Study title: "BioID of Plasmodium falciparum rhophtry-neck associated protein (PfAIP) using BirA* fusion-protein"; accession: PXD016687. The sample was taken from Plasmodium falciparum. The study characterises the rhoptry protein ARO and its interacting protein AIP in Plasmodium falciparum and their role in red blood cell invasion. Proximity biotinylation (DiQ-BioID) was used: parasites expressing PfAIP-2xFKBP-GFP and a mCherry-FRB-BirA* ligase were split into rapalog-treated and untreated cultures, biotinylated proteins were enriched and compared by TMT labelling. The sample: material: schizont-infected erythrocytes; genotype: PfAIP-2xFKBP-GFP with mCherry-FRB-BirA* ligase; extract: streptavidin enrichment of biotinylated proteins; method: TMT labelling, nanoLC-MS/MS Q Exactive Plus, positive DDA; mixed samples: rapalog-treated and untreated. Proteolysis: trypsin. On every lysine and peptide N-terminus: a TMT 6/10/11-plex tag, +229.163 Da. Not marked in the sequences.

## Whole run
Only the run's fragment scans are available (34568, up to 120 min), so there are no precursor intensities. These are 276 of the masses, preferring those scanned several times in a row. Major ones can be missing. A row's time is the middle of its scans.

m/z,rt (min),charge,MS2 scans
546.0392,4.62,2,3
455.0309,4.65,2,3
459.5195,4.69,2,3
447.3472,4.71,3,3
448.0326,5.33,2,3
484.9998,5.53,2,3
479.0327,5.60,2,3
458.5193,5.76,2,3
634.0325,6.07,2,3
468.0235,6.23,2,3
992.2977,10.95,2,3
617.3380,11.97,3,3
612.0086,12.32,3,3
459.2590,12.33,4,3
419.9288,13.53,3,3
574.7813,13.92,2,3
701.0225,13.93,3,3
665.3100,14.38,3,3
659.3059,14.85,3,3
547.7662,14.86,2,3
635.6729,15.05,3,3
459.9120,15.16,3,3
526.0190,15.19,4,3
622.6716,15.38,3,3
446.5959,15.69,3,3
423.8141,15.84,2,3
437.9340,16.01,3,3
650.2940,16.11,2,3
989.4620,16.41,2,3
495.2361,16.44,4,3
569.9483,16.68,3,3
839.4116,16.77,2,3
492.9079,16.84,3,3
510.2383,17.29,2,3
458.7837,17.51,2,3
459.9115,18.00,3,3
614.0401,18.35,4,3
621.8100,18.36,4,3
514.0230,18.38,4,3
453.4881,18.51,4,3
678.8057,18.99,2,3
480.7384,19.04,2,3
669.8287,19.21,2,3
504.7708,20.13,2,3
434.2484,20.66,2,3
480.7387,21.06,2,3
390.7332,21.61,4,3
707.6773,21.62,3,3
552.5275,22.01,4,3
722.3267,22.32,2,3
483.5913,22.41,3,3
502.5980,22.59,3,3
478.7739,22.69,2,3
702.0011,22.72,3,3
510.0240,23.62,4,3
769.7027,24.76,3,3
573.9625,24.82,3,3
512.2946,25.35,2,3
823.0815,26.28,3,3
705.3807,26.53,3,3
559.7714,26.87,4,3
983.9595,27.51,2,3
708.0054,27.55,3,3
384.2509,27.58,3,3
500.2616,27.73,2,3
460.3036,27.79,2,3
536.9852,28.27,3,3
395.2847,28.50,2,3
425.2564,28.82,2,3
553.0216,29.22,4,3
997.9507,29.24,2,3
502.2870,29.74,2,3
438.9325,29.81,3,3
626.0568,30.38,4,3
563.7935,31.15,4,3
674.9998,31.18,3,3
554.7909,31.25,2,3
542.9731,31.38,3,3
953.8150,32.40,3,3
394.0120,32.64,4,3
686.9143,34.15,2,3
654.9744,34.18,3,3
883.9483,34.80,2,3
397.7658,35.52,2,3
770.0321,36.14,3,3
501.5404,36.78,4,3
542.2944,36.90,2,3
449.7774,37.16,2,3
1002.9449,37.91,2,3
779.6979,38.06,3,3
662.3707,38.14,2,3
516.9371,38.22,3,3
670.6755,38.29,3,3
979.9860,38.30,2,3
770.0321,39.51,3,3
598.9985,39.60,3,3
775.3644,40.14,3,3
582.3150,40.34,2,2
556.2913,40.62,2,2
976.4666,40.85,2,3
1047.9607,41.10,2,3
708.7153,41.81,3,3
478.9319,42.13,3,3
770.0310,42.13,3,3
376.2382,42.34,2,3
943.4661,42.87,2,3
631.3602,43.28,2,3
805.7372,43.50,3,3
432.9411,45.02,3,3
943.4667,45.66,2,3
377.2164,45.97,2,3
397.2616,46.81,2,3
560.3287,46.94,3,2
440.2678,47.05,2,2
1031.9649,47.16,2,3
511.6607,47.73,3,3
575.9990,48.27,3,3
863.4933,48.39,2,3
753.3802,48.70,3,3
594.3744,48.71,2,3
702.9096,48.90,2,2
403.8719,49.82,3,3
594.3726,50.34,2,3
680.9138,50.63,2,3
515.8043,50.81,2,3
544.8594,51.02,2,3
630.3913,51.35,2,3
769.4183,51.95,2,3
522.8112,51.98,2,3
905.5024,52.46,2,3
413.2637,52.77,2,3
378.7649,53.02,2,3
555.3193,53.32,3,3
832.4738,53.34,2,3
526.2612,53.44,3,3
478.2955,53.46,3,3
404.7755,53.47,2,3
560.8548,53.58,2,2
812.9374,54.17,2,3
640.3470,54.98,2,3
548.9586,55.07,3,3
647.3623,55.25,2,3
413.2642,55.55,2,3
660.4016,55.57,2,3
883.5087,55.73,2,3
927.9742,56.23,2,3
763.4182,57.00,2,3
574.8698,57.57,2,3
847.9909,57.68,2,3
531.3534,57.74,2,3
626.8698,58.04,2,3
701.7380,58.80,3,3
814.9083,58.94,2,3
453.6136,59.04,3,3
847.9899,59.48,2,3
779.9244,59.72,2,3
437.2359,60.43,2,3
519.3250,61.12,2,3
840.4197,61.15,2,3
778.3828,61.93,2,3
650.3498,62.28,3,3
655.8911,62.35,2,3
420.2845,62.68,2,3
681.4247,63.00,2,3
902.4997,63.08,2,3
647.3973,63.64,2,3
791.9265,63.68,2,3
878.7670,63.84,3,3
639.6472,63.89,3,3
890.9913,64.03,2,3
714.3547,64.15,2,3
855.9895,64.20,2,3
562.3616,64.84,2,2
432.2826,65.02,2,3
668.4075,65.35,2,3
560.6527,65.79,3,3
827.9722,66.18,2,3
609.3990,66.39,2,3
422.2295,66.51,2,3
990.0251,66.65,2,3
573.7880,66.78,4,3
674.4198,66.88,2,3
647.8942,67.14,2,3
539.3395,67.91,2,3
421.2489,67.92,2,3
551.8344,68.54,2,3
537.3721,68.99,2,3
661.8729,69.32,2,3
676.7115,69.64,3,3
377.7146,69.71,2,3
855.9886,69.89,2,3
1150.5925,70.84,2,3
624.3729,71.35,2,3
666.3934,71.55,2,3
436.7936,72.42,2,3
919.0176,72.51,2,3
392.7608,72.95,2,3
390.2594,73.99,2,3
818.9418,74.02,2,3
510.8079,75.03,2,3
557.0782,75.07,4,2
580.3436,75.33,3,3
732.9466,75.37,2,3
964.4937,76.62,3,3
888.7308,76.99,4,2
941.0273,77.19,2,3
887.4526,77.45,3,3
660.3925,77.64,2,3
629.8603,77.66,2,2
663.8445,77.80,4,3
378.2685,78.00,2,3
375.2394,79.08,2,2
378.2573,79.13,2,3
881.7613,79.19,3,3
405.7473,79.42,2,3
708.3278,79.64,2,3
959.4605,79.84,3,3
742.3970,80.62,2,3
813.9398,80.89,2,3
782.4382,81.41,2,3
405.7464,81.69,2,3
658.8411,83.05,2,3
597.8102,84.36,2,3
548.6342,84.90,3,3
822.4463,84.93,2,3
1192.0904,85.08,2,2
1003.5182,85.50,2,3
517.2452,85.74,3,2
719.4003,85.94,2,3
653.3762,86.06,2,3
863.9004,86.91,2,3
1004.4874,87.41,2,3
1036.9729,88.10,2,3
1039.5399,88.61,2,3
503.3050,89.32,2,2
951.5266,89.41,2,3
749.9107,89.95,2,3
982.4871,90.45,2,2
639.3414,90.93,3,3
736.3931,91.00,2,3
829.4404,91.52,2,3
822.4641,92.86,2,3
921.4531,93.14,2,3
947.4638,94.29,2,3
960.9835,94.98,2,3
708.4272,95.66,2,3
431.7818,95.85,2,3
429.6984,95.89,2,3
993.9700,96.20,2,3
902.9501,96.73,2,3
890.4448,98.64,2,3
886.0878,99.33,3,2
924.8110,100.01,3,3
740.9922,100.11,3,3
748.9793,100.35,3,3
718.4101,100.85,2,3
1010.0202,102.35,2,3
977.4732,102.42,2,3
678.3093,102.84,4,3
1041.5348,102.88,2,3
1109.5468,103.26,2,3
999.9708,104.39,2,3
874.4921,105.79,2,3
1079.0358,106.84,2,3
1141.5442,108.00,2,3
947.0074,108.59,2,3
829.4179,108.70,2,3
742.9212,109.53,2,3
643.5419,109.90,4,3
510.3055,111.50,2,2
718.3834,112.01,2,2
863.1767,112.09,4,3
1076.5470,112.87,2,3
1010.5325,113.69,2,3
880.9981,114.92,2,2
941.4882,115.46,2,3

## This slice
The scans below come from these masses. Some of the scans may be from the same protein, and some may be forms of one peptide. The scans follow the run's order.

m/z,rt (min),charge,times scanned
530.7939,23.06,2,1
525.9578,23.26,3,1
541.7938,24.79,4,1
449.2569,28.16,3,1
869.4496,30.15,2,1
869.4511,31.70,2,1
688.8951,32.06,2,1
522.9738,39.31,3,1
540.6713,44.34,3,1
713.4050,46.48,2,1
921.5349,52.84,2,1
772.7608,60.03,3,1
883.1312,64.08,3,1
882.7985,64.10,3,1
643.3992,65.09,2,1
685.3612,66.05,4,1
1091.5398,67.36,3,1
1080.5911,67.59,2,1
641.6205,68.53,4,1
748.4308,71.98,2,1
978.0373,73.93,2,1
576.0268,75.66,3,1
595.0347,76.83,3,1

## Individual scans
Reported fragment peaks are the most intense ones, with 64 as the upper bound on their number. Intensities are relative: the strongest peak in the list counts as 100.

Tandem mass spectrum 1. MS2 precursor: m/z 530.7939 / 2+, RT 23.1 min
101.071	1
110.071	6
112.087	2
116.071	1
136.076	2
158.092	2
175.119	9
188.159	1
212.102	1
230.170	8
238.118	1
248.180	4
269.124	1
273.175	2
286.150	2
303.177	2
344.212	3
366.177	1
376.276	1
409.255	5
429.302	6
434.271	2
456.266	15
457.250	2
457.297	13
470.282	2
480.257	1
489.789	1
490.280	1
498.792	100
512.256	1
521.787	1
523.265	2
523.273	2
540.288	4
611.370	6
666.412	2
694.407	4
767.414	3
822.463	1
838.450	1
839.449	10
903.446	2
Assignment: GGLPGM[Oxidation]QR
Estimated confidence: 0.99
From: Vesicle-associated membrane protein, putative (PF3D7_1439800, Q8IL71)
Fragment matches:
- 175.119: y1+
- 303.177: y2+
- 344.212: b2+
- 457.297: b3+
- 611.370: b5+
- 158.092: y1-NH3+
- 286.150: y2-NH3+
- 540.288: y5-CH4SO+
- 694.407: b6-CH4SO+
- 822.463: b7-CH4SO+
- 429.302: a3+
- 498.792: parent-CH4SO++
- 521.787: parent-H2O++
- 101.071: imm Q
- 112.087: imm R-NH3
- 230.170: whole tag

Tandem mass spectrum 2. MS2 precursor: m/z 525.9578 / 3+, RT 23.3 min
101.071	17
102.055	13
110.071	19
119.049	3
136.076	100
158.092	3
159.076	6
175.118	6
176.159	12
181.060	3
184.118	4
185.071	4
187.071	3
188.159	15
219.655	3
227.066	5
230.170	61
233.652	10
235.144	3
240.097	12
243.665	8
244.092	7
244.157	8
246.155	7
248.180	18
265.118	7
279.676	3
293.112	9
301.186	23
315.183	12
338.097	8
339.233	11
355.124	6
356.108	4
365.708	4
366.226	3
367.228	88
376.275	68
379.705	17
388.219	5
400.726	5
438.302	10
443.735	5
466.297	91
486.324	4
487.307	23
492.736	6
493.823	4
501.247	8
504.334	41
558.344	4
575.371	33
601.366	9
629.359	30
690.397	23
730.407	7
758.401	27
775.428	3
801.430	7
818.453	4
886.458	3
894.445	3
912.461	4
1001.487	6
Assignment: HVYEQDAQK
Estimated confidence: 0.99
From: Plasmepsin X (PMX, Q8IAS0)
Fragment matches:
- 376.275: y1+
- 504.334: y2+
- 575.371: y3+
- 690.397: y4+
- 818.453: y5+
- 367.228: b1+
- 184.118: b1++
- 466.297: b2+
- 233.652: b2++
- 629.359: b3+
- 315.183: b3++
- 758.401: b4+
- 379.705: b4++
- 886.458: b5+
- 443.735: b5++
- 1001.487: b6+
- 501.247: b6++
- 486.324: y2-H2O+
- 487.307: y2-NH3+
- 244.157: y2-NH3++
- 558.344: y3-NH3+
- 279.676: y3-NH3++
- 801.430: y5-NH3+
- 400.726: y5-H2O++
- 492.736: b6-NH3++
- 339.233: a1+
- 438.302: a2+
- 601.366: a3+
- 730.407: a4+
- 159.076: internal DA-CO
- 187.071: internal DA
- 244.092: internal QD
- 265.118: internal YE-CO
- 293.112: internal YE
- 101.071: imm Q
- 102.055: imm E
- 110.071: imm H
- 136.076: imm Y
- 230.170: whole tag

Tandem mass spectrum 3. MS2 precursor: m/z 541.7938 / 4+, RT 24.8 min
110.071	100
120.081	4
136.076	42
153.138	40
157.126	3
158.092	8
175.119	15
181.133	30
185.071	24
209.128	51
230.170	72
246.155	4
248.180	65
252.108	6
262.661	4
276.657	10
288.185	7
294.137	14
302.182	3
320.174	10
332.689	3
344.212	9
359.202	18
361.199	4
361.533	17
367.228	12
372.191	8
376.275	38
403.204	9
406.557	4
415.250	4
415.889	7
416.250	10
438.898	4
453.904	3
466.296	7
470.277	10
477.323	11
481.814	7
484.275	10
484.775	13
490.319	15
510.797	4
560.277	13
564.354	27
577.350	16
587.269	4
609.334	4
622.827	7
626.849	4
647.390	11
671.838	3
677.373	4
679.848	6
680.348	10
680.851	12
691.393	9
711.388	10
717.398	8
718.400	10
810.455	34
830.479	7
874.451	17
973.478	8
Assignment: HVHNIHNYN[Deamidated]INSNK picked at isotope +1
Estimated confidence: 0.65
Alternatives: HVHNIHNYNINSNK picked at isotope +2 (0.10); HVHNIHN[Deamidated]YNINSNK picked at isotope +1 (0.05); HVHNIHNYNIN[Deamidated]SNK picked at isotope +1 (0.05)
From: Uncharacterized protein (PF3D7_0924400, Q8I2R3)
Fragment matches (best match):
- 376.275: y1+
- 490.319: y2+
- 577.350: y3+
- 691.393: y4+
- 367.228: b1+
- 466.296: b2+
- 302.182: b3++
- 717.398: b4+
- 359.202: b4++
- 830.479: b5+
- 484.275: b6++
- 361.199: b7+++
- 622.827: b8++
- 110.071: imm H
- 136.076: imm Y
- 230.170: whole tag
- 361.533: b7+++ 13C
- 484.775: b6++ 13C
- 718.400: b4+ 13C

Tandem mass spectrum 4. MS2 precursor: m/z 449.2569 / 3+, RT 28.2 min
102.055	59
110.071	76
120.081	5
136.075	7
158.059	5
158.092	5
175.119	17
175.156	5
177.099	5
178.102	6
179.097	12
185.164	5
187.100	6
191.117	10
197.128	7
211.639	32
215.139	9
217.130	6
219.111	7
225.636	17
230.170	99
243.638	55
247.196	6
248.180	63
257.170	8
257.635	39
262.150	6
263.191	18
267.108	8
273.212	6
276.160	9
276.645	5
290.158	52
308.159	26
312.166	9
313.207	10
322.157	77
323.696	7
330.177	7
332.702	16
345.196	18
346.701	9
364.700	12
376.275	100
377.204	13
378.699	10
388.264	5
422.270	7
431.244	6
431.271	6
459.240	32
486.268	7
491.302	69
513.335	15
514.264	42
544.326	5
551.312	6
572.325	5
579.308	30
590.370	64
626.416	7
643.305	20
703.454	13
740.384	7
Assignment: M[Oxidation]HEIVDK
Estimated confidence: 0.98
From: Haloacid dehalogenase-like hydrolase (PF3D7_1033400, Q8IJ74)
Fragment matches:
- 376.275: y1+
- 491.302: y2+
- 590.370: y3+
- 703.454: y4+
- 377.204: b1+
- 514.264: b2+
- 257.635: b2++
- 643.305: b3+
- 322.157: b3++
- 378.699: b4++
- 579.308: b3-CH4SO+
- 486.268: a2+
- 102.055: imm E
- 110.071: imm H
- 230.170: whole tag

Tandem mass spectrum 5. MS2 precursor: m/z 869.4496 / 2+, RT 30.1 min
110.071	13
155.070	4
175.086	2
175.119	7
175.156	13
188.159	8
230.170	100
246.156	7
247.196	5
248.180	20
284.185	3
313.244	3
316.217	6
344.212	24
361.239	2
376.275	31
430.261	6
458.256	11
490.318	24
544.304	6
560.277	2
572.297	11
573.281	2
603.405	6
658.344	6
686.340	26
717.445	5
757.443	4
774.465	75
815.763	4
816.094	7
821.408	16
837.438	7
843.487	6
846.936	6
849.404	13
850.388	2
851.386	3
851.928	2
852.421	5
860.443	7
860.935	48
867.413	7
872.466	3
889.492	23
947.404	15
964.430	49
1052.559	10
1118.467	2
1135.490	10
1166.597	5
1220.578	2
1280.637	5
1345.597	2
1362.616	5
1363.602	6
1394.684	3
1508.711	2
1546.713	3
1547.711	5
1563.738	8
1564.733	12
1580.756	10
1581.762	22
Assignment: NNNNYN[Deamidated]GNINK
Estimated confidence: 0.99
From: non-specific serine/threonine protein kinase (PF3D7_0805700, C0H4R8)
Fragment matches:
- 376.275: y1+
- 490.318: y2+
- 603.405: y3+
- 717.445: y4+
- 774.465: y5+
- 889.492: y6+
- 1052.559: y7+
- 1166.597: y8+
- 1280.637: y9+
- 1394.684: y10+
- 344.212: b1+
- 458.256: b2+
- 572.297: b3+
- 686.340: b4+
- 849.404: b5+
- 964.430: b6+
- 1135.490: b8+
- 1362.616: b10+
- 757.443: y5-NH3+
- 872.466: y6-NH3+
- 947.404: b6-NH3+
- 1118.467: b8-NH3+
- 1345.597: b10-NH3+
- 316.217: a1+
- 430.261: a2+
- 544.304: a3+
- 658.344: a4+
- 821.408: a5+
- 860.443: parent-H2O++
- 860.935: parent-NH3++
- 230.170: whole tag

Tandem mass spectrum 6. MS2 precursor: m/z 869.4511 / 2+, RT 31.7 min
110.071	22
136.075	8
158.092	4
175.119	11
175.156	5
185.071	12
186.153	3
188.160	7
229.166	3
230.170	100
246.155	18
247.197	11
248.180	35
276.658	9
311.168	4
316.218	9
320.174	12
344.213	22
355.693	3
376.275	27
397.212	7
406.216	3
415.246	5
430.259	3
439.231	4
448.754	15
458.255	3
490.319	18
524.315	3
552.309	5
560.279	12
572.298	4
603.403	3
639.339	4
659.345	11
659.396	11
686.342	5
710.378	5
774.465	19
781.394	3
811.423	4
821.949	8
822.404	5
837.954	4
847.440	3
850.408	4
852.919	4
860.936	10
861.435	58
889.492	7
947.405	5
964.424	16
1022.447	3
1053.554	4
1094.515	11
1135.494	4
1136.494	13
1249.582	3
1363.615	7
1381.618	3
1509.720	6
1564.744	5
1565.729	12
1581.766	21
The same precursor as scan 5, but 2 min later. Shared peaks include that scan's b4+, b6+, b8+, y1+, y2+, y3+, y5+ and y6+.
Assignment: NNNNYN[Deamidated]GNINK
Estimated confidence: 0.99
From: non-specific serine/threonine protein kinase (PF3D7_0805700, C0H4R8)
Fragment matches:
- 376.275: y1+
- 490.319: y2+
- 603.403: y3+
- 774.465: y5+
- 889.492: y6+
- 344.213: b1+
- 458.255: b2+
- 572.298: b3+
- 686.342: b4+
- 964.424: b6+
- 1135.494: b8+
- 947.405: b6-NH3+
- 316.218: a1+
- 430.259: a2+
- 860.936: parent-NH3++
- 136.075: imm Y
- 230.170: whole tag

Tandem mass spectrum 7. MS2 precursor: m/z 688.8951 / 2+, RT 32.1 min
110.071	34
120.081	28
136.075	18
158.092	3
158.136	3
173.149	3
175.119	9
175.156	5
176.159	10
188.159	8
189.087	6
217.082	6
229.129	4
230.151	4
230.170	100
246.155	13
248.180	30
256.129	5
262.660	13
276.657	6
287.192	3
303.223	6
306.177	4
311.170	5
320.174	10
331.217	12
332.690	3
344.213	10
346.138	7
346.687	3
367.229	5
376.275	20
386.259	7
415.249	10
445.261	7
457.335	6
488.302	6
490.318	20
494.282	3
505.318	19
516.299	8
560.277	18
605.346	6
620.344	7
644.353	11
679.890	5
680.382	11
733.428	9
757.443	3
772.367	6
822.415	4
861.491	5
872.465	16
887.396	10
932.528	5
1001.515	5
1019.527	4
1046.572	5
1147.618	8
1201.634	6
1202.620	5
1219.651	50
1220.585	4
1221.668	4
Assignment: TNAQLDEK
Estimated confidence: 0.99
From: Plasmepsin X (PMX, Q8IAS0)
Fragment matches:
- 376.275: y1+
- 505.318: y2+
- 620.344: y3+
- 733.428: y4+
- 861.491: y5+
- 932.528: y6+
- 1046.572: y7+
- 331.217: b1+
- 445.261: b2+
- 516.299: b3+
- 644.353: b4+
- 757.443: b5+
- 872.465: b6+
- 1001.515: b7+
- 303.223: a1+
- 488.302: a3+
- 679.890: parent-H2O++
- 680.382: parent-NH3++
- 230.170: whole tag

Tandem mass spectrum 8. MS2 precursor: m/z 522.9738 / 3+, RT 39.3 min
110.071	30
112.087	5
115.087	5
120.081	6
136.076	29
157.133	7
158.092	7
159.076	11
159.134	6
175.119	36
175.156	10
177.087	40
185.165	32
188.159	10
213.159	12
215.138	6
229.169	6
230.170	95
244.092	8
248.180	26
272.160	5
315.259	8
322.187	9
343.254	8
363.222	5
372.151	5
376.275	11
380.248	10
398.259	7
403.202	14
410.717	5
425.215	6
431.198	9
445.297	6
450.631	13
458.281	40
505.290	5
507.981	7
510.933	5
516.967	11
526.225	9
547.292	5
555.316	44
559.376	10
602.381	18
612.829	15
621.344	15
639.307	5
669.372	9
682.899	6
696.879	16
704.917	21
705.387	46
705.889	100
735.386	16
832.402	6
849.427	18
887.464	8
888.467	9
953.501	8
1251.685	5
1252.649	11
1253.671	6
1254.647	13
Assignment: IDYNNVSKR
Estimated confidence: 0.99
From: Actin-related protein, putative (PF3D7_0719300, Q8IBQ9)
Fragment matches:
- 175.119: y1+
- 555.316: y7++
- 612.829: y8++
- 343.254: b1+
- 458.281: b2+
- 621.344: b3+
- 735.386: b4+
- 849.427: b5+
- 158.092: y1-NH3+
- 602.381: y3-NH3+
- 832.402: b5-NH3+
- 315.259: a1+
- 516.967: parent-H2O+++
- 112.087: imm R-NH3
- 136.076: imm Y
- 230.170: whole tag

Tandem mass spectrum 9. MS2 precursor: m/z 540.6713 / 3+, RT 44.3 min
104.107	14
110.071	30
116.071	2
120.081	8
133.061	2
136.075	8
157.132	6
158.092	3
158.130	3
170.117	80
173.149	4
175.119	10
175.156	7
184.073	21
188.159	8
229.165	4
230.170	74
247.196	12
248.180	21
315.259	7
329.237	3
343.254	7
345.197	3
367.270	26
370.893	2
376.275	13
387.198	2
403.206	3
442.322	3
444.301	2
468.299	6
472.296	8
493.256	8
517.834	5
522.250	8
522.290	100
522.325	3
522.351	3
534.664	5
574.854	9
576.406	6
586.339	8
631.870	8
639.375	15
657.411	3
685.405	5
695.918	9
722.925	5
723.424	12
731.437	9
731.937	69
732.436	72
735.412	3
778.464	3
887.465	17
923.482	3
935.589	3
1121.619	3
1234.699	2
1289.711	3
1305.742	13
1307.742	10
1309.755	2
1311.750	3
Assignment: LENVSDKK
Estimated confidence: 0.99
From: Vesicle-associated membrane protein, putative (PF3D7_1439800, Q8IL71)
Fragment matches:
- 376.275: y1+
- 367.270: y2++
- 935.589: y4+
- 468.299: y4++
- 517.834: y5++
- 574.854: y6++
- 639.375: y7++
- 343.254: b1+
- 472.296: b2+
- 586.339: b3+
- 685.405: b4+
- 887.465: b6+
- 315.259: a1+
- 444.301: a2+
- 657.411: a4+
- 534.664: parent-H2O+++
- 230.170: whole tag

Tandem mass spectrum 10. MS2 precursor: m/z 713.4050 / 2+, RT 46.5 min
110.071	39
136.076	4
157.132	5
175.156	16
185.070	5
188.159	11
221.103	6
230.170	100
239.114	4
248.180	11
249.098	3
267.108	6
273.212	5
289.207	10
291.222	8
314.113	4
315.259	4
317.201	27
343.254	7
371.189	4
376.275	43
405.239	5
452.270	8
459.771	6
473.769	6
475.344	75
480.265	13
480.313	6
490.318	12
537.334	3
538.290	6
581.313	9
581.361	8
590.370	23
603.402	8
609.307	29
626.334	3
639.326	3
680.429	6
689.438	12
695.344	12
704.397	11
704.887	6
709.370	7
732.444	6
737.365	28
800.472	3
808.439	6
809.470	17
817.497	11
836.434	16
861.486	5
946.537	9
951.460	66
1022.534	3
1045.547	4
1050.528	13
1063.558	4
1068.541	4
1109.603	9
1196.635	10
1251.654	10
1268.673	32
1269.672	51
Assignment: SYEQVDVK
Estimated confidence: 0.99
From: non-specific serine/threonine protein kinase (PF3D7_0805700, C0H4R8)
Fragment matches:
- 376.275: y1+
- 475.344: y2+
- 590.370: y3+
- 689.438: y4+
- 817.497: y5+
- 946.537: y6+
- 473.769: y6++
- 1109.603: y7+
- 317.201: b1+
- 480.265: b2+
- 609.307: b3+
- 737.365: b4+
- 836.434: b5+
- 951.460: b6+
- 1050.528: b7+
- 800.472: y5-NH3+
- 289.207: a1+
- 452.270: a2+
- 581.313: a3+
- 709.370: a4+
- 808.439: a5+
- 1022.534: a7+
- 704.397: parent-H2O++
- 704.887: parent-NH3++
- 136.076: imm Y
- 230.170: whole tag

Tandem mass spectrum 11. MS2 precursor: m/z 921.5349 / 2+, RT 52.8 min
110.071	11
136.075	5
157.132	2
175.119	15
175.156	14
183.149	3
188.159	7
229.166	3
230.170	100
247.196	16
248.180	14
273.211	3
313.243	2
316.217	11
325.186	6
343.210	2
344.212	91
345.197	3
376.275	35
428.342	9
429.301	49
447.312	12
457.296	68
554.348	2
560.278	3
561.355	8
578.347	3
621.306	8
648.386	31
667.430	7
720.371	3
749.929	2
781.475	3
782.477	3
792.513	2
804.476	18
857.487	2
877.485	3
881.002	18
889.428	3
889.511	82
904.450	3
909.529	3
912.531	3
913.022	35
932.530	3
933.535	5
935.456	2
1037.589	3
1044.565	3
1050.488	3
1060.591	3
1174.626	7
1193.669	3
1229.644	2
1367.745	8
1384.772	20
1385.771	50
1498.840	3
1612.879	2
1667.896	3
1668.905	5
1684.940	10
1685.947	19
Assignment: NIPLNQQGVSNAK picked at isotope +1
Estimated confidence: 0.99
From: Guanidine nucleotide exchange factor (PF3D7_0508500, Q8I418)
Fragment matches:
- 376.275: y1+
- 447.312: y2+
- 561.355: y3+
- 648.386: y4+
- 804.476: y6+
- 932.530: y7+
- 1060.591: y8+
- 1174.626: y9+
- 1384.772: y11+
- 344.212: b1+
- 457.296: b2+
- 554.348: b3+
- 667.430: b4+
- 781.475: b5+
- 909.529: b6+
- 1037.589: b7+
- 1367.745: y11-NH3+
- 316.217: a1+
- 429.301: a2+
- 325.186: internal PLN
- 230.170: whole tag
- 782.477: b5+ 13C
- 933.535: y7+ 13C
- 1385.771: y11+ 13C

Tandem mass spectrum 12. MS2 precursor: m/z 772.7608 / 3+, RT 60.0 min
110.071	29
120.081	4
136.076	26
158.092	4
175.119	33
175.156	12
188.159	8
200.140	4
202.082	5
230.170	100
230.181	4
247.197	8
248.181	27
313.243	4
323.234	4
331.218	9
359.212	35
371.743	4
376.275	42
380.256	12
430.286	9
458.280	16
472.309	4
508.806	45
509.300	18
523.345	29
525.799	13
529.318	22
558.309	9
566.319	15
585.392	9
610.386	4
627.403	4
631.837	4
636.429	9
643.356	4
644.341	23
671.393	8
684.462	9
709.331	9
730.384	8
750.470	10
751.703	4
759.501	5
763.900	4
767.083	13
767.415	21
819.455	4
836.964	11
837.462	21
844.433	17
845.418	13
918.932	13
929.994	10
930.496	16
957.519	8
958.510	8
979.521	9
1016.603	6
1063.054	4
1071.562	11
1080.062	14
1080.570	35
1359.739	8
Assignment: EVANSNILN[Deamidated]DQENIKR
Estimated confidence: 0.95
From: Translation initiation factor eIF2B subunit epsilon (PF3D7_1213900, A0A144A0U7)
Fragment matches:
- 175.119: y1+
- 323.234: y3++
- 759.501: y4+
- 380.256: y4++
- 1016.603: y6+
- 508.806: y6++
- 566.319: y7++
- 1359.739: y9+
- 929.994: y14++
- 979.521: y15++
- 359.212: b1+
- 458.280: b2+
- 529.318: b3+
- 643.356: b4+
- 844.433: b6+
- 957.519: b7+
- 158.092: y1-NH3+
- 371.743: y4-NH3++
- 1063.054: b15-NH3++
- 331.218: a1+
- 430.286: a2+
- 767.083: parent-NH3+++
- 585.392: internal NIK
- 230.170: whole tag
- 767.415: parent-NH3+++ 13C
- 930.496: y14++ 13C

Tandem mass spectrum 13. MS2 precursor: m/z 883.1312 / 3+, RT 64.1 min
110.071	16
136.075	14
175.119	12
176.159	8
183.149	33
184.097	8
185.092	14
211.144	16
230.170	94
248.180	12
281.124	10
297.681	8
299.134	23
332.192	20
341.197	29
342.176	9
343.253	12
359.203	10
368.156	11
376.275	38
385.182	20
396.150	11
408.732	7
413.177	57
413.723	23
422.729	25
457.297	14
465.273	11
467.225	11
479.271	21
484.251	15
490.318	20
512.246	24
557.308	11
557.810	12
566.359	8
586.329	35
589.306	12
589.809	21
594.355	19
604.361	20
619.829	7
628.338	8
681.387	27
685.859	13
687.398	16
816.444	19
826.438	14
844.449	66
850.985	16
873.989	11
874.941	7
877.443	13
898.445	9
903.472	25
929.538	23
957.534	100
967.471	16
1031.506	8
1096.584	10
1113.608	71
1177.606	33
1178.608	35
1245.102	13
Assignment: LNHSYIPSNN[Deamidated]VPLSEM[Oxidation]NNK picked at isotope +1
Estimated confidence: 0.50
Alternatives: LNHSYIPSNNVPLSEM[Oxidation]NNK picked at isotope +2 (0.35); LNHSYIPSN[Deamidated]NVPLSEM[Oxidation]NNK picked at isotope +1 (0.05)
From: Vesicle-associated membrane protein, putative (PF3D7_1439800, Q8IL71)
Fragment matches (best match):
- 376.275: y1+
- 490.318: y2+
- 604.361: y3+
- 967.471: y6+
- 1177.606: y8+
- 589.306: y8++
- 343.253: b1+
- 457.297: b2+
- 594.355: b3+
- 297.681: b3++
- 681.387: b4+
- 341.197: b4++
- 844.449: b5+
- 422.729: b5++
- 957.534: b6+
- 479.271: b6++
- 628.338: b9++
- 687.398: y4-CH4SO+
- 816.444: y5-CH4SO+
- 903.472: y6-CH4SO+
- 1113.608: y8-CH4SO+
- 557.308: y8-CH4SO++
- 332.192: b4-H2O++
- 826.438: b5-H2O+
- 413.723: b5-H2O++
- 566.359: a3+
- 929.538: a6+
- 183.149: internal IP-CO
- 185.092: internal PS
- 211.144: internal IP
- 281.124: internal PSN-H2O
- 299.134: internal PSN
- 110.071: imm H
- 136.075: imm Y
- 230.170: whole tag
- 557.810: y8-CH4SO++ 13C
- 589.809: y8++ 13C
- 1178.608: y8+ 13C

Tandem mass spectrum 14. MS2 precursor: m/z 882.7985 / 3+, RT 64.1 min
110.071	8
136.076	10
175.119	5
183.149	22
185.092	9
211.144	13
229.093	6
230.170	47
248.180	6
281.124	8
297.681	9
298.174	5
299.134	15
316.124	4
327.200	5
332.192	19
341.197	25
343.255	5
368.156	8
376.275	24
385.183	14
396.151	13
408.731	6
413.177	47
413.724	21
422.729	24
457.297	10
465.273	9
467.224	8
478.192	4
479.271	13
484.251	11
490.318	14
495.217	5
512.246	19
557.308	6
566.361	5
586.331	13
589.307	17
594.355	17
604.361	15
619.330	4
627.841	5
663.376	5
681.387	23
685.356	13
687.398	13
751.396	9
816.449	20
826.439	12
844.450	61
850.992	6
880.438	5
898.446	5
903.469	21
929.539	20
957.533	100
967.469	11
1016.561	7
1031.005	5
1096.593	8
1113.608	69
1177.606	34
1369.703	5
Assignment: LNHSYIPSNNVPLSEM[Oxidation]NNK picked at isotope +1
Estimated confidence: 0.99
From: Vesicle-associated membrane protein, putative (PF3D7_1439800, Q8IL71)
Fragment matches:
- 376.275: y1+
- 490.318: y2+
- 604.361: y3+
- 751.396: y4+
- 880.438: y5+
- 967.469: y6+
- 1177.606: y8+
- 589.307: y8++
- 343.255: b1+
- 457.297: b2+
- 594.355: b3+
- 297.681: b3++
- 681.387: b4+
- 341.197: b4++
- 844.450: b5+
- 422.729: b5++
- 957.533: b6+
- 479.271: b6++
- 1369.703: b10+
- 685.356: b10++
- 687.398: y4-CH4SO+
- 903.469: y6-CH4SO+
- 1016.561: y7-CH4SO+
- 1113.608: y8-CH4SO+
- 557.308: y8-CH4SO++
- 663.376: b4-H2O+
- 332.192: b4-H2O++
- 826.439: b5-H2O+
- 413.724: b5-H2O++
- 619.330: b9-H2O++
- 566.361: a3+
- 929.539: a6+
- 183.149: internal IP-CO
- 185.092: internal PS
- 211.144: internal IP
- 229.093: internal NN
- 281.124: internal PSN-H2O
- 298.174: internal IPS
- 299.134: internal PSN
- 316.124: internal SNN
- 413.177: internal PSNN
- 512.246: internal PSNNV
- 110.071: imm H
- 136.076: imm Y
- 230.170: whole tag

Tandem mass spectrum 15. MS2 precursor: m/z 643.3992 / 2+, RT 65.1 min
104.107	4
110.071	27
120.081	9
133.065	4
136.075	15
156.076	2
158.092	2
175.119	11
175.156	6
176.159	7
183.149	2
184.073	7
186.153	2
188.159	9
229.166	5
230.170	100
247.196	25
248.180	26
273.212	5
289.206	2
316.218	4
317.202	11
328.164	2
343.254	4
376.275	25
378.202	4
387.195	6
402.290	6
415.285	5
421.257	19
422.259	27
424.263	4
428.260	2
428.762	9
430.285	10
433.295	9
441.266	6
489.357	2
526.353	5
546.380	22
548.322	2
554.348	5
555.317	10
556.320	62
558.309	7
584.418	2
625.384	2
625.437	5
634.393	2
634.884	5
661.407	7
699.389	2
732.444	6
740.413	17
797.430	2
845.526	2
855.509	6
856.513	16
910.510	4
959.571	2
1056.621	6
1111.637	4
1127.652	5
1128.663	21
Assignment: PNLADGLK
Estimated confidence: 0.99
From: Vesicle-associated membrane protein, putative (PF3D7_1439800, Q8IL71)
Fragment matches:
- 376.275: y1+
- 489.357: y2+
- 546.380: y3+
- 661.407: y4+
- 732.444: y5+
- 845.526: y6+
- 959.571: y7+
- 441.266: b2+
- 554.348: b3+
- 625.384: b4+
- 740.413: b5+
- 797.430: b6+
- 910.510: b7+
- 526.353: a3+
- 634.393: parent-H2O++
- 634.884: parent-NH3++
- 230.170: whole tag

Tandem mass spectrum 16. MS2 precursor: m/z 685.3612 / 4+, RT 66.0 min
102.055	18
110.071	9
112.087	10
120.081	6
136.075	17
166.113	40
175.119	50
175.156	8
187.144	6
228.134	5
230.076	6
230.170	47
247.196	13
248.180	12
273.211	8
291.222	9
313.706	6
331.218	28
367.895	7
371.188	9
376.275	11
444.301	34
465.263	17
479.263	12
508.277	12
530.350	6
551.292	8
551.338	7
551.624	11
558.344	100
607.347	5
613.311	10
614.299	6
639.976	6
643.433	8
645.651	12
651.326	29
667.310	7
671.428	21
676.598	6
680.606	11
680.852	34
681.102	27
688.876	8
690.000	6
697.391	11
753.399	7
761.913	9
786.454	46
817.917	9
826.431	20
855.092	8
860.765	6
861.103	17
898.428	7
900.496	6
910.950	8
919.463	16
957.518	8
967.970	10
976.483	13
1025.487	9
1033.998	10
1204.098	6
Assignment: TLNIDNGEEEYEKLGNERR picked at isotope +1
Estimated confidence: 0.99
From: non-specific serine/threonine protein kinase (PF3D7_0805700, C0H4R8)
Fragment matches:
- 175.119: y1+
- 166.113: y2++
- 551.338: y7++
- 367.895: y7+++
- 697.391: y9++
- 465.263: y9+++
- 761.913: y10++
- 508.277: y10+++
- 826.431: y11++
- 551.292: y11+++
- 919.463: y13++
- 613.311: y13+++
- 976.483: y14++
- 651.326: y14+++
- 1033.998: y15++
- 331.218: b1+
- 444.301: b2+
- 558.344: b3+
- 671.428: b4+
- 786.454: b5+
- 900.496: b6+
- 957.518: b7+
- 1204.098: b17++
- 614.299: y5-NH3+
- 607.347: y8-NH3++
- 688.876: y9-NH3++
- 753.399: y10-NH3++
- 817.917: y11-NH3++
- 910.950: y13-NH3++
- 967.970: y14-NH3++
- 1025.487: y15-NH3++
- 530.350: a3+
- 643.433: a4+
- 680.606: parent-H2O++++
- 680.852: parent-NH3++++
- 228.134: internal LN
- 230.076: internal DN
- 102.055: imm E
- 112.087: imm R-NH3
- 136.075: imm Y
- 230.170: whole tag
- 551.624: y11+++ 13C
- 681.102: parent-NH3++++ 13C

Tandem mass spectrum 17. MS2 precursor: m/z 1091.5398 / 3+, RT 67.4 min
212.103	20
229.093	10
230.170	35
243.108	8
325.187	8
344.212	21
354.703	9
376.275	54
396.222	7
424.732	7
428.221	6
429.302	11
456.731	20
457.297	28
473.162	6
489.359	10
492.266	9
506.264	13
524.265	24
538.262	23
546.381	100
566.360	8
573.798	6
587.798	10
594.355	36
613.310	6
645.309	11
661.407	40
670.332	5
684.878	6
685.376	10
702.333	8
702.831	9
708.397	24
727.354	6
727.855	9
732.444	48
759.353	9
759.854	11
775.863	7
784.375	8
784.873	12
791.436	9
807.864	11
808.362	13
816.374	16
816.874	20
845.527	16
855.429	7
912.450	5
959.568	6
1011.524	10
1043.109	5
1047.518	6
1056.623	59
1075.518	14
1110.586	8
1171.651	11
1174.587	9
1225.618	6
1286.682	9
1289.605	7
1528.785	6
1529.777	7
Against scan 15, the neutral mass is about 1986.81 Da heavier. Recurring here: scan 15's y1+, y2+, y3+, y4+, y5+, y6+ and y7+.
Assignment: NIHNM[Oxidation]GYVDNNNINQDDPNLADGLK
Estimated confidence: 0.99
From: Vesicle-associated membrane protein, putative (PF3D7_1439800, Q8IL71)
Fragment matches:
- 376.275: y1+
- 489.359: y2+
- 546.381: y3+
- 661.407: y4+
- 732.444: y5+
- 845.527: y6+
- 959.568: y7+
- 1056.623: y8+
- 1171.651: y9+
- 1286.682: y10+
- 1528.785: y12+
- 344.212: b1+
- 457.297: b2+
- 594.355: b3+
- 708.397: b4+
- 354.703: b4++
- 855.429: b5+
- 428.221: b5++
- 912.450: b6+
- 456.731: b6++
- 1075.518: b7+
- 538.262: b7++
- 1174.587: b8+
- 587.798: b8++
- 1289.605: b9+
- 645.309: b9++
- 702.333: b10++
- 759.353: b11++
- 816.374: b12++
- 791.436: b5-CH4SO+
- 1011.524: b7-CH4SO+
- 1110.586: b8-CH4SO+
- 1225.618: b9-CH4SO+
- 807.864: b12-NH3++
- 429.302: a2+
- 566.360: a3+
- 1047.518: a7+
- 212.103: internal PN
- 229.093: internal NN
- 243.108: internal NQ
- 325.187: internal PNL
- 396.222: internal PNLA
- 473.162: internal NQDD
- 230.170: whole tag
- 702.831: b10++ 13C
- 759.854: b11++ 13C
- 808.362: b12-NH3++ 13C
- 816.874: b12++ 13C
- 1529.777: y12+ 13C

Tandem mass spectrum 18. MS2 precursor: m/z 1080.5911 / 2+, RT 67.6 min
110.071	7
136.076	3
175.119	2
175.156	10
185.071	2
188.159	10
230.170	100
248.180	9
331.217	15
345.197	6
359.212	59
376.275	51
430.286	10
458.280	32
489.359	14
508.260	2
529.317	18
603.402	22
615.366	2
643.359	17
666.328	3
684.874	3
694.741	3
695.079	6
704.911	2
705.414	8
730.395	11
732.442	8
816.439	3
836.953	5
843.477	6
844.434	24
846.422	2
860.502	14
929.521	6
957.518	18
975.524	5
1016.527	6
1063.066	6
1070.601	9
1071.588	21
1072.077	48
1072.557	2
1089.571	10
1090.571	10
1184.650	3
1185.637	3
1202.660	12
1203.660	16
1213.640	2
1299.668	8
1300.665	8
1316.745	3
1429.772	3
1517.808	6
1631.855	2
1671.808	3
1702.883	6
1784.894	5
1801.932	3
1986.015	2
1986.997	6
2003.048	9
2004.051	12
Assignment: EVANSNILN[Deamidated]DQENIK
Estimated confidence: 0.40
Alternatives: EVANSNILNDQENIK picked at isotope +1 (0.35)
From: Translation initiation factor eIF2B subunit epsilon (PF3D7_1213900, A0A144A0U7), if the peptide is right
Fragment matches (best match):
- 376.275: y1+
- 489.359: y2+
- 603.402: y3+
- 732.442: y4+
- 860.502: y5+
- 975.524: y6+
- 1090.571: y7+
- 1203.660: y8+
- 1316.745: y9+
- 1517.808: y11+
- 1631.855: y12+
- 816.439: y12++
- 1702.883: y13+
- 1801.932: y14+
- 359.212: b1+
- 458.280: b2+
- 529.317: b3+
- 643.359: b4+
- 730.395: b5+
- 844.434: b6+
- 957.518: b7+
- 1070.601: b8+
- 1185.637: b9+
- 1300.665: b10+
- 1671.808: b13+
- 1784.894: b14+
- 843.477: y5-NH3+
- 1072.557: y7-H2O+
- 331.217: a1+
- 430.286: a2+
- 615.366: a4+
- 929.521: a7+
- 1071.588: parent-H2O++
- 1072.077: parent-NH3++
- 230.170: whole tag

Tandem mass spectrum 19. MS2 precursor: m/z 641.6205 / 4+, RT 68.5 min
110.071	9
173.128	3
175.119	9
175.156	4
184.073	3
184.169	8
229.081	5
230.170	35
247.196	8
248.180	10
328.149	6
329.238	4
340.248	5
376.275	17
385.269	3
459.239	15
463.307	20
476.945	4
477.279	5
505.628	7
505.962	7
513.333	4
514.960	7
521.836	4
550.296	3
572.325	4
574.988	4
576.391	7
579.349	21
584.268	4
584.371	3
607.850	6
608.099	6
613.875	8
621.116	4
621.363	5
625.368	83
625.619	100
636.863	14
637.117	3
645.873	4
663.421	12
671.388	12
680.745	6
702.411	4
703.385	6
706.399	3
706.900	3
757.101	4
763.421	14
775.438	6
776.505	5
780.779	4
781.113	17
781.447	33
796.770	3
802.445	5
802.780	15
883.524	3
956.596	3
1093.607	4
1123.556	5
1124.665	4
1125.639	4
Assignment: NDLLKDDRNPM[Oxidation]LSISK picked at isotope +1
Estimated confidence: 0.98
From: non-specific serine/threonine protein kinase (PF3D7_0805700, C0H4R8)
Fragment matches:
- 376.275: y1+
- 463.307: y2+
- 576.391: y3+
- 663.421: y4+
- 776.505: y5+
- 645.873: y9++
- 703.385: y10++
- 459.239: b2+
- 572.325: b3+
- 521.836: b5++
- 579.349: b6++
- 636.863: b7++
- 476.945: b8+++
- 514.960: b9+++
- 956.596: y7-CH4SO+
- 613.875: y9-CH4SO++
- 671.388: y10-CH4SO++
- 706.399: b8-NH3++
- 763.421: b9-NH3++
- 625.368: parent-CH4SO++++
- 637.117: parent-NH3++++
- 230.170: whole tag
- 477.279: b8+++ 13C
- 625.619: parent-CH4SO++++ 13C
- 706.900: b8-NH3++ 13C

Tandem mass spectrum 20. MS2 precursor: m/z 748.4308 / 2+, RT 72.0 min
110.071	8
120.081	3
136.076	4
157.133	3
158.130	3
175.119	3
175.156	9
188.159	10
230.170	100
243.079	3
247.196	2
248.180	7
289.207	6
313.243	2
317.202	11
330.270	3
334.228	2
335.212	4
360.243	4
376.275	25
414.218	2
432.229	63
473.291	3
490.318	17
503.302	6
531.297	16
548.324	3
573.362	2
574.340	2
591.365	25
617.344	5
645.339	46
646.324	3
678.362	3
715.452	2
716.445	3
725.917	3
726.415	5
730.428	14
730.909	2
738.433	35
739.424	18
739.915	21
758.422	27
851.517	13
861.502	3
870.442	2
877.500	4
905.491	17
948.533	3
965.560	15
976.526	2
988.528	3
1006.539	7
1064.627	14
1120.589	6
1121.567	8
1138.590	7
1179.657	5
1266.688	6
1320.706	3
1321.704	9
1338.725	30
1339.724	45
Assignment: SDVNIFTNK
Estimated confidence: 0.99
From: Actin-related protein, putative (PF3D7_0719300, Q8IBQ9)
Fragment matches:
- 376.275: y1+
- 490.318: y2+
- 591.365: y3+
- 738.433: y4+
- 851.517: y5+
- 965.560: y6+
- 1064.627: y7+
- 1179.657: y8+
- 317.202: b1+
- 432.229: b2+
- 531.297: b3+
- 645.339: b4+
- 758.422: b5+
- 905.491: b6+
- 1006.539: b7+
- 1120.589: b8+
- 473.291: y2-NH3+
- 574.340: y3-NH3+
- 948.533: y6-NH3+
- 414.218: b2-H2O+
- 988.528: b7-H2O+
- 289.207: a1+
- 503.302: a3+
- 617.344: a4+
- 730.428: a5+
- 877.500: a6+
- 739.424: parent-H2O++
- 739.915: parent-NH3++
- 120.081: imm F
- 230.170: whole tag

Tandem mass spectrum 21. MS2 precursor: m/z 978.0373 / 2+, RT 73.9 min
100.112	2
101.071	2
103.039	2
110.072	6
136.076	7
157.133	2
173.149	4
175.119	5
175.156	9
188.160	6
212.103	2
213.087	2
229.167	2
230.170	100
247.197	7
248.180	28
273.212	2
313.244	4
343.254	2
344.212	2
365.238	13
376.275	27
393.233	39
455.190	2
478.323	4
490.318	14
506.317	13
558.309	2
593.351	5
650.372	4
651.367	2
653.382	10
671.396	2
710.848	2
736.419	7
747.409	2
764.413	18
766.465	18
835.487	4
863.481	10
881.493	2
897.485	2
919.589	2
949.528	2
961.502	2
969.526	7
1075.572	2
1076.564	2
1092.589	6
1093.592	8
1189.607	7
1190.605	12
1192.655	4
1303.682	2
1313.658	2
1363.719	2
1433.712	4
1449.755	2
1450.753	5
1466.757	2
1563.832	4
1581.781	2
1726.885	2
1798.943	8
Assignment: YISGNVNPDLYNK
Estimated confidence: 0.99
From: Uncharacterized protein (PF3D7_0412200, Q9U0G8)
Fragment matches:
- 376.275: y1+
- 490.318: y2+
- 653.382: y3+
- 766.465: y4+
- 881.493: y5+
- 1092.589: y7+
- 1449.755: y11+
- 393.233: b1+
- 506.317: b2+
- 593.351: b3+
- 650.372: b4+
- 764.413: b5+
- 863.481: b6+
- 1189.607: b9+
- 365.238: a1+
- 478.323: a2+
- 736.419: a5+
- 835.487: a6+
- 969.526: parent-NH3++
- 212.103: internal NP
- 213.087: internal PD
- 136.076: imm Y
- 230.170: whole tag

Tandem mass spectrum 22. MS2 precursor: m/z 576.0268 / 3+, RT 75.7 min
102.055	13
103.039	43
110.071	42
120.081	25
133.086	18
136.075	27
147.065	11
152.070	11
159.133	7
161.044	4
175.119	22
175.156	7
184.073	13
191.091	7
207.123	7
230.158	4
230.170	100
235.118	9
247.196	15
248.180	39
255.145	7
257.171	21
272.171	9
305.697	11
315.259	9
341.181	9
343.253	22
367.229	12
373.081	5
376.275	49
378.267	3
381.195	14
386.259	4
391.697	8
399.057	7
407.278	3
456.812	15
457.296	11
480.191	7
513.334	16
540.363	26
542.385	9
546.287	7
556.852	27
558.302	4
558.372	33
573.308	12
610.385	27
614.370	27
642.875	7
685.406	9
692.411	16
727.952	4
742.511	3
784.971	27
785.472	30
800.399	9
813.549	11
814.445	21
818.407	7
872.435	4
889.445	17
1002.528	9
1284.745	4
Assignment: IVGDAEVALKPR
Estimated confidence: 0.99
From: Proliferating cell nuclear antigen 1 (PCNA1, P61074)
Fragment matches:
- 175.119: y1+
- 272.171: y2+
- 742.511: y4+
- 813.549: y5+
- 407.278: y5++
- 456.812: y6++
- 556.852: y8++
- 1284.745: y10+
- 642.875: y10++
- 692.411: y11++
- 343.253: b1+
- 614.370: b4+
- 685.406: b5+
- 814.445: b6+
- 727.952: b10++
- 255.145: y2-NH3+
- 315.259: a1+
- 542.385: internal ALK
- 102.055: imm E
- 230.170: whole tag

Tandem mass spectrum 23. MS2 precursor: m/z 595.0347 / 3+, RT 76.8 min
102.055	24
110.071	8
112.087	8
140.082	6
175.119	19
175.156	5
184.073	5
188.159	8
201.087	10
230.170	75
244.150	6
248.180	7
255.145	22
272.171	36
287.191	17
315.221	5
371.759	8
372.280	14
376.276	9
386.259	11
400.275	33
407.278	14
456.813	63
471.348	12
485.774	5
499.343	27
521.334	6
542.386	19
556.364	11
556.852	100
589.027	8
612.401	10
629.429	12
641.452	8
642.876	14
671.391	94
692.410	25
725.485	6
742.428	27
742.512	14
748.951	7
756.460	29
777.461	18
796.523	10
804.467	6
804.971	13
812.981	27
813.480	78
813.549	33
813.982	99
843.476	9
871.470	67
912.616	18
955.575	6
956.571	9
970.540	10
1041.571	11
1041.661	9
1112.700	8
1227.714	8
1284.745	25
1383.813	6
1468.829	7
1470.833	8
Compared with scan 22, the neutral mass is about 57.02 Da heavier. Shared peaks include that scan's y4+, y5+, y5++, y6++, y8++, y10+, y10++ and y11++. Moved by the same mass, divided by the ion's charge: that scan's b1+ to 400.275 (b2+ here), b4+ to 671.391 (b5+ here), b5+ to 742.428 (b6+ here), b6+ to 871.470 (b7+ here), b10++ to 756.460 (b11++ here).
Assignment: GIVGDAEVALKPR
Estimated confidence: 0.99
From: Proliferating cell nuclear antigen 1 (PCNA1, P61074)
Fragment matches:
- 175.119: y1+
- 272.171: y2+
- 629.429: y3+
- 315.221: y3++
- 742.512: y4+
- 371.759: y4++
- 813.549: y5+
- 407.278: y5++
- 912.616: y6+
- 456.813: y6++
- 1041.661: y7+
- 521.334: y7++
- 1112.700: y8+
- 556.852: y8++
- 1227.714: y9+
- 1284.745: y10+
- 642.876: y10++
- 1383.813: y11+
- 692.410: y11++
- 748.951: y12++
- 287.191: b1+
- 400.275: b2+
- 499.343: b3+
- 556.364: b4+
- 671.391: b5+
- 742.428: b6+
- 871.470: b7+
- 970.540: b8+
- 1041.571: b9+
- 756.460: b11++
- 255.145: y2-NH3+
- 612.401: y3-NH3+
- 725.485: y4-NH3+
- 796.523: y5-NH3+
- 372.280: a2+
- 471.348: a3+
- 843.476: a7+
- 589.027: parent-H2O+++
- 201.087: internal AE
- 542.386: internal ALK
- 641.452: internal VALK
- 102.055: imm E
- 112.087: imm R-NH3
- 230.170: whole tag

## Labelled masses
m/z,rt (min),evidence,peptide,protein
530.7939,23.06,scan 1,GGLPGM[Oxidation]QR,"Vesicle-associated membrane protein, putative (Q8IL71)"
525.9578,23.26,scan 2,HVYEQDAQK,PMX
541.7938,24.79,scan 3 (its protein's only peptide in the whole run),HVHNIHNYN[Deamidated]INSNK picked at isotope +1 (uncertain),Uncharacterized protein (Q8I2R3) (rests on one peptide)
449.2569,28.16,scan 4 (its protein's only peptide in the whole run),M[Oxidation]HEIVDK,Haloacid dehalogenase-like hydrolase (Q8IJ74) (rests on one peptide)
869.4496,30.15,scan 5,NNNNYN[Deamidated]GNINK,non-specific serine/threonine protein kinase (C0H4R8)
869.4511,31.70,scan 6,NNNNYN[Deamidated]GNINK,non-specific serine/threonine protein kinase (C0H4R8)
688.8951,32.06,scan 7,TNAQLDEK,PMX
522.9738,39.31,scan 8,IDYNNVSKR,"Actin-related protein, putative (Q8IBQ9)"
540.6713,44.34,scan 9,LENVSDKK,"Vesicle-associated membrane protein, putative (Q8IL71)"
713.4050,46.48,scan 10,SYEQVDVK,non-specific serine/threonine protein kinase (C0H4R8)
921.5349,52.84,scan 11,NIPLNQQGVSNAK picked at isotope +1,Guanidine nucleotide exchange factor (Q8I418)
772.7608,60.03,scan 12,EVANSNILN[Deamidated]DQENIKR,Translation initiation factor eIF2B subunit epsilon (A0A144A0U7)
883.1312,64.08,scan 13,LNHSYIPSNN[Deamidated]VPLSEM[Oxidation]NNK picked at isotope +1 (uncertain),"Vesicle-associated membrane protein, putative (Q8IL71)"
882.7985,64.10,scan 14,LNHSYIPSNNVPLSEM[Oxidation]NNK picked at isotope +1,"Vesicle-associated membrane protein, putative (Q8IL71)"
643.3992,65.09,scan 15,PNLADGLK,"Vesicle-associated membrane protein, putative (Q8IL71)"
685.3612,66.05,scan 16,TLNIDNGEEEYEKLGNERR picked at isotope +1,non-specific serine/threonine protein kinase (C0H4R8)
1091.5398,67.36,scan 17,NIHNM[Oxidation]GYVDNNNINQDDPNLADGLK,"Vesicle-associated membrane protein, putative (Q8IL71)"
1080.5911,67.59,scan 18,EVANSNILN[Deamidated]DQENIK (only a guess),"Translation initiation factor eIF2B subunit epsilon (A0A144A0U7), if the peptide is right"
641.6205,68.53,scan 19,NDLLKDDRNPM[Oxidation]LSISK picked at isotope +1,non-specific serine/threonine protein kinase (C0H4R8)
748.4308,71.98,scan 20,SDVNIFTNK,"Actin-related protein, putative (Q8IBQ9)"
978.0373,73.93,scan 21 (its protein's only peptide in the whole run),YISGNVNPDLYNK,Uncharacterized protein (Q9U0G8) (rests on one peptide)
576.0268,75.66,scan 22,IVGDAEVALKPR,PCNA1
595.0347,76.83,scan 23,GIVGDAEVALKPR,PCNA1

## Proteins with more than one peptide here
- Scans 1, 9, 13, 14, 15 and 17: 5 peptides of Vesicle-associated membrane protein, putative (PF3D7_1439800, Q8IL71). These scans cover residues 28-35 and 126-177 of its 241 residues.
- Scans 2 and 7: 2 peptides of Plasmepsin X (PMX, Q8IAS0). These scans cover residues 126-133 and 159-167 of its 573 residues.
- Scans 5, 6, 10, 16 and 19: 4 peptides of non-specific serine/threonine protein kinase (PF3D7_0805700, C0H4R8). These scans cover residues 30-48, 476-483, 692-702 and 933-948 of its 1457 residues.
- Scans 8 and 20: 2 peptides of Actin-related protein, putative (PF3D7_0719300, Q8IBQ9). These scans cover residues 317-325 and 831-839 of its 1032 residues.
- Scans 22 and 23: 2 peptides of Proliferating cell nuclear antigen 1 (PCNA1, P61074). These scans cover residues 175-187 of its 274 residues.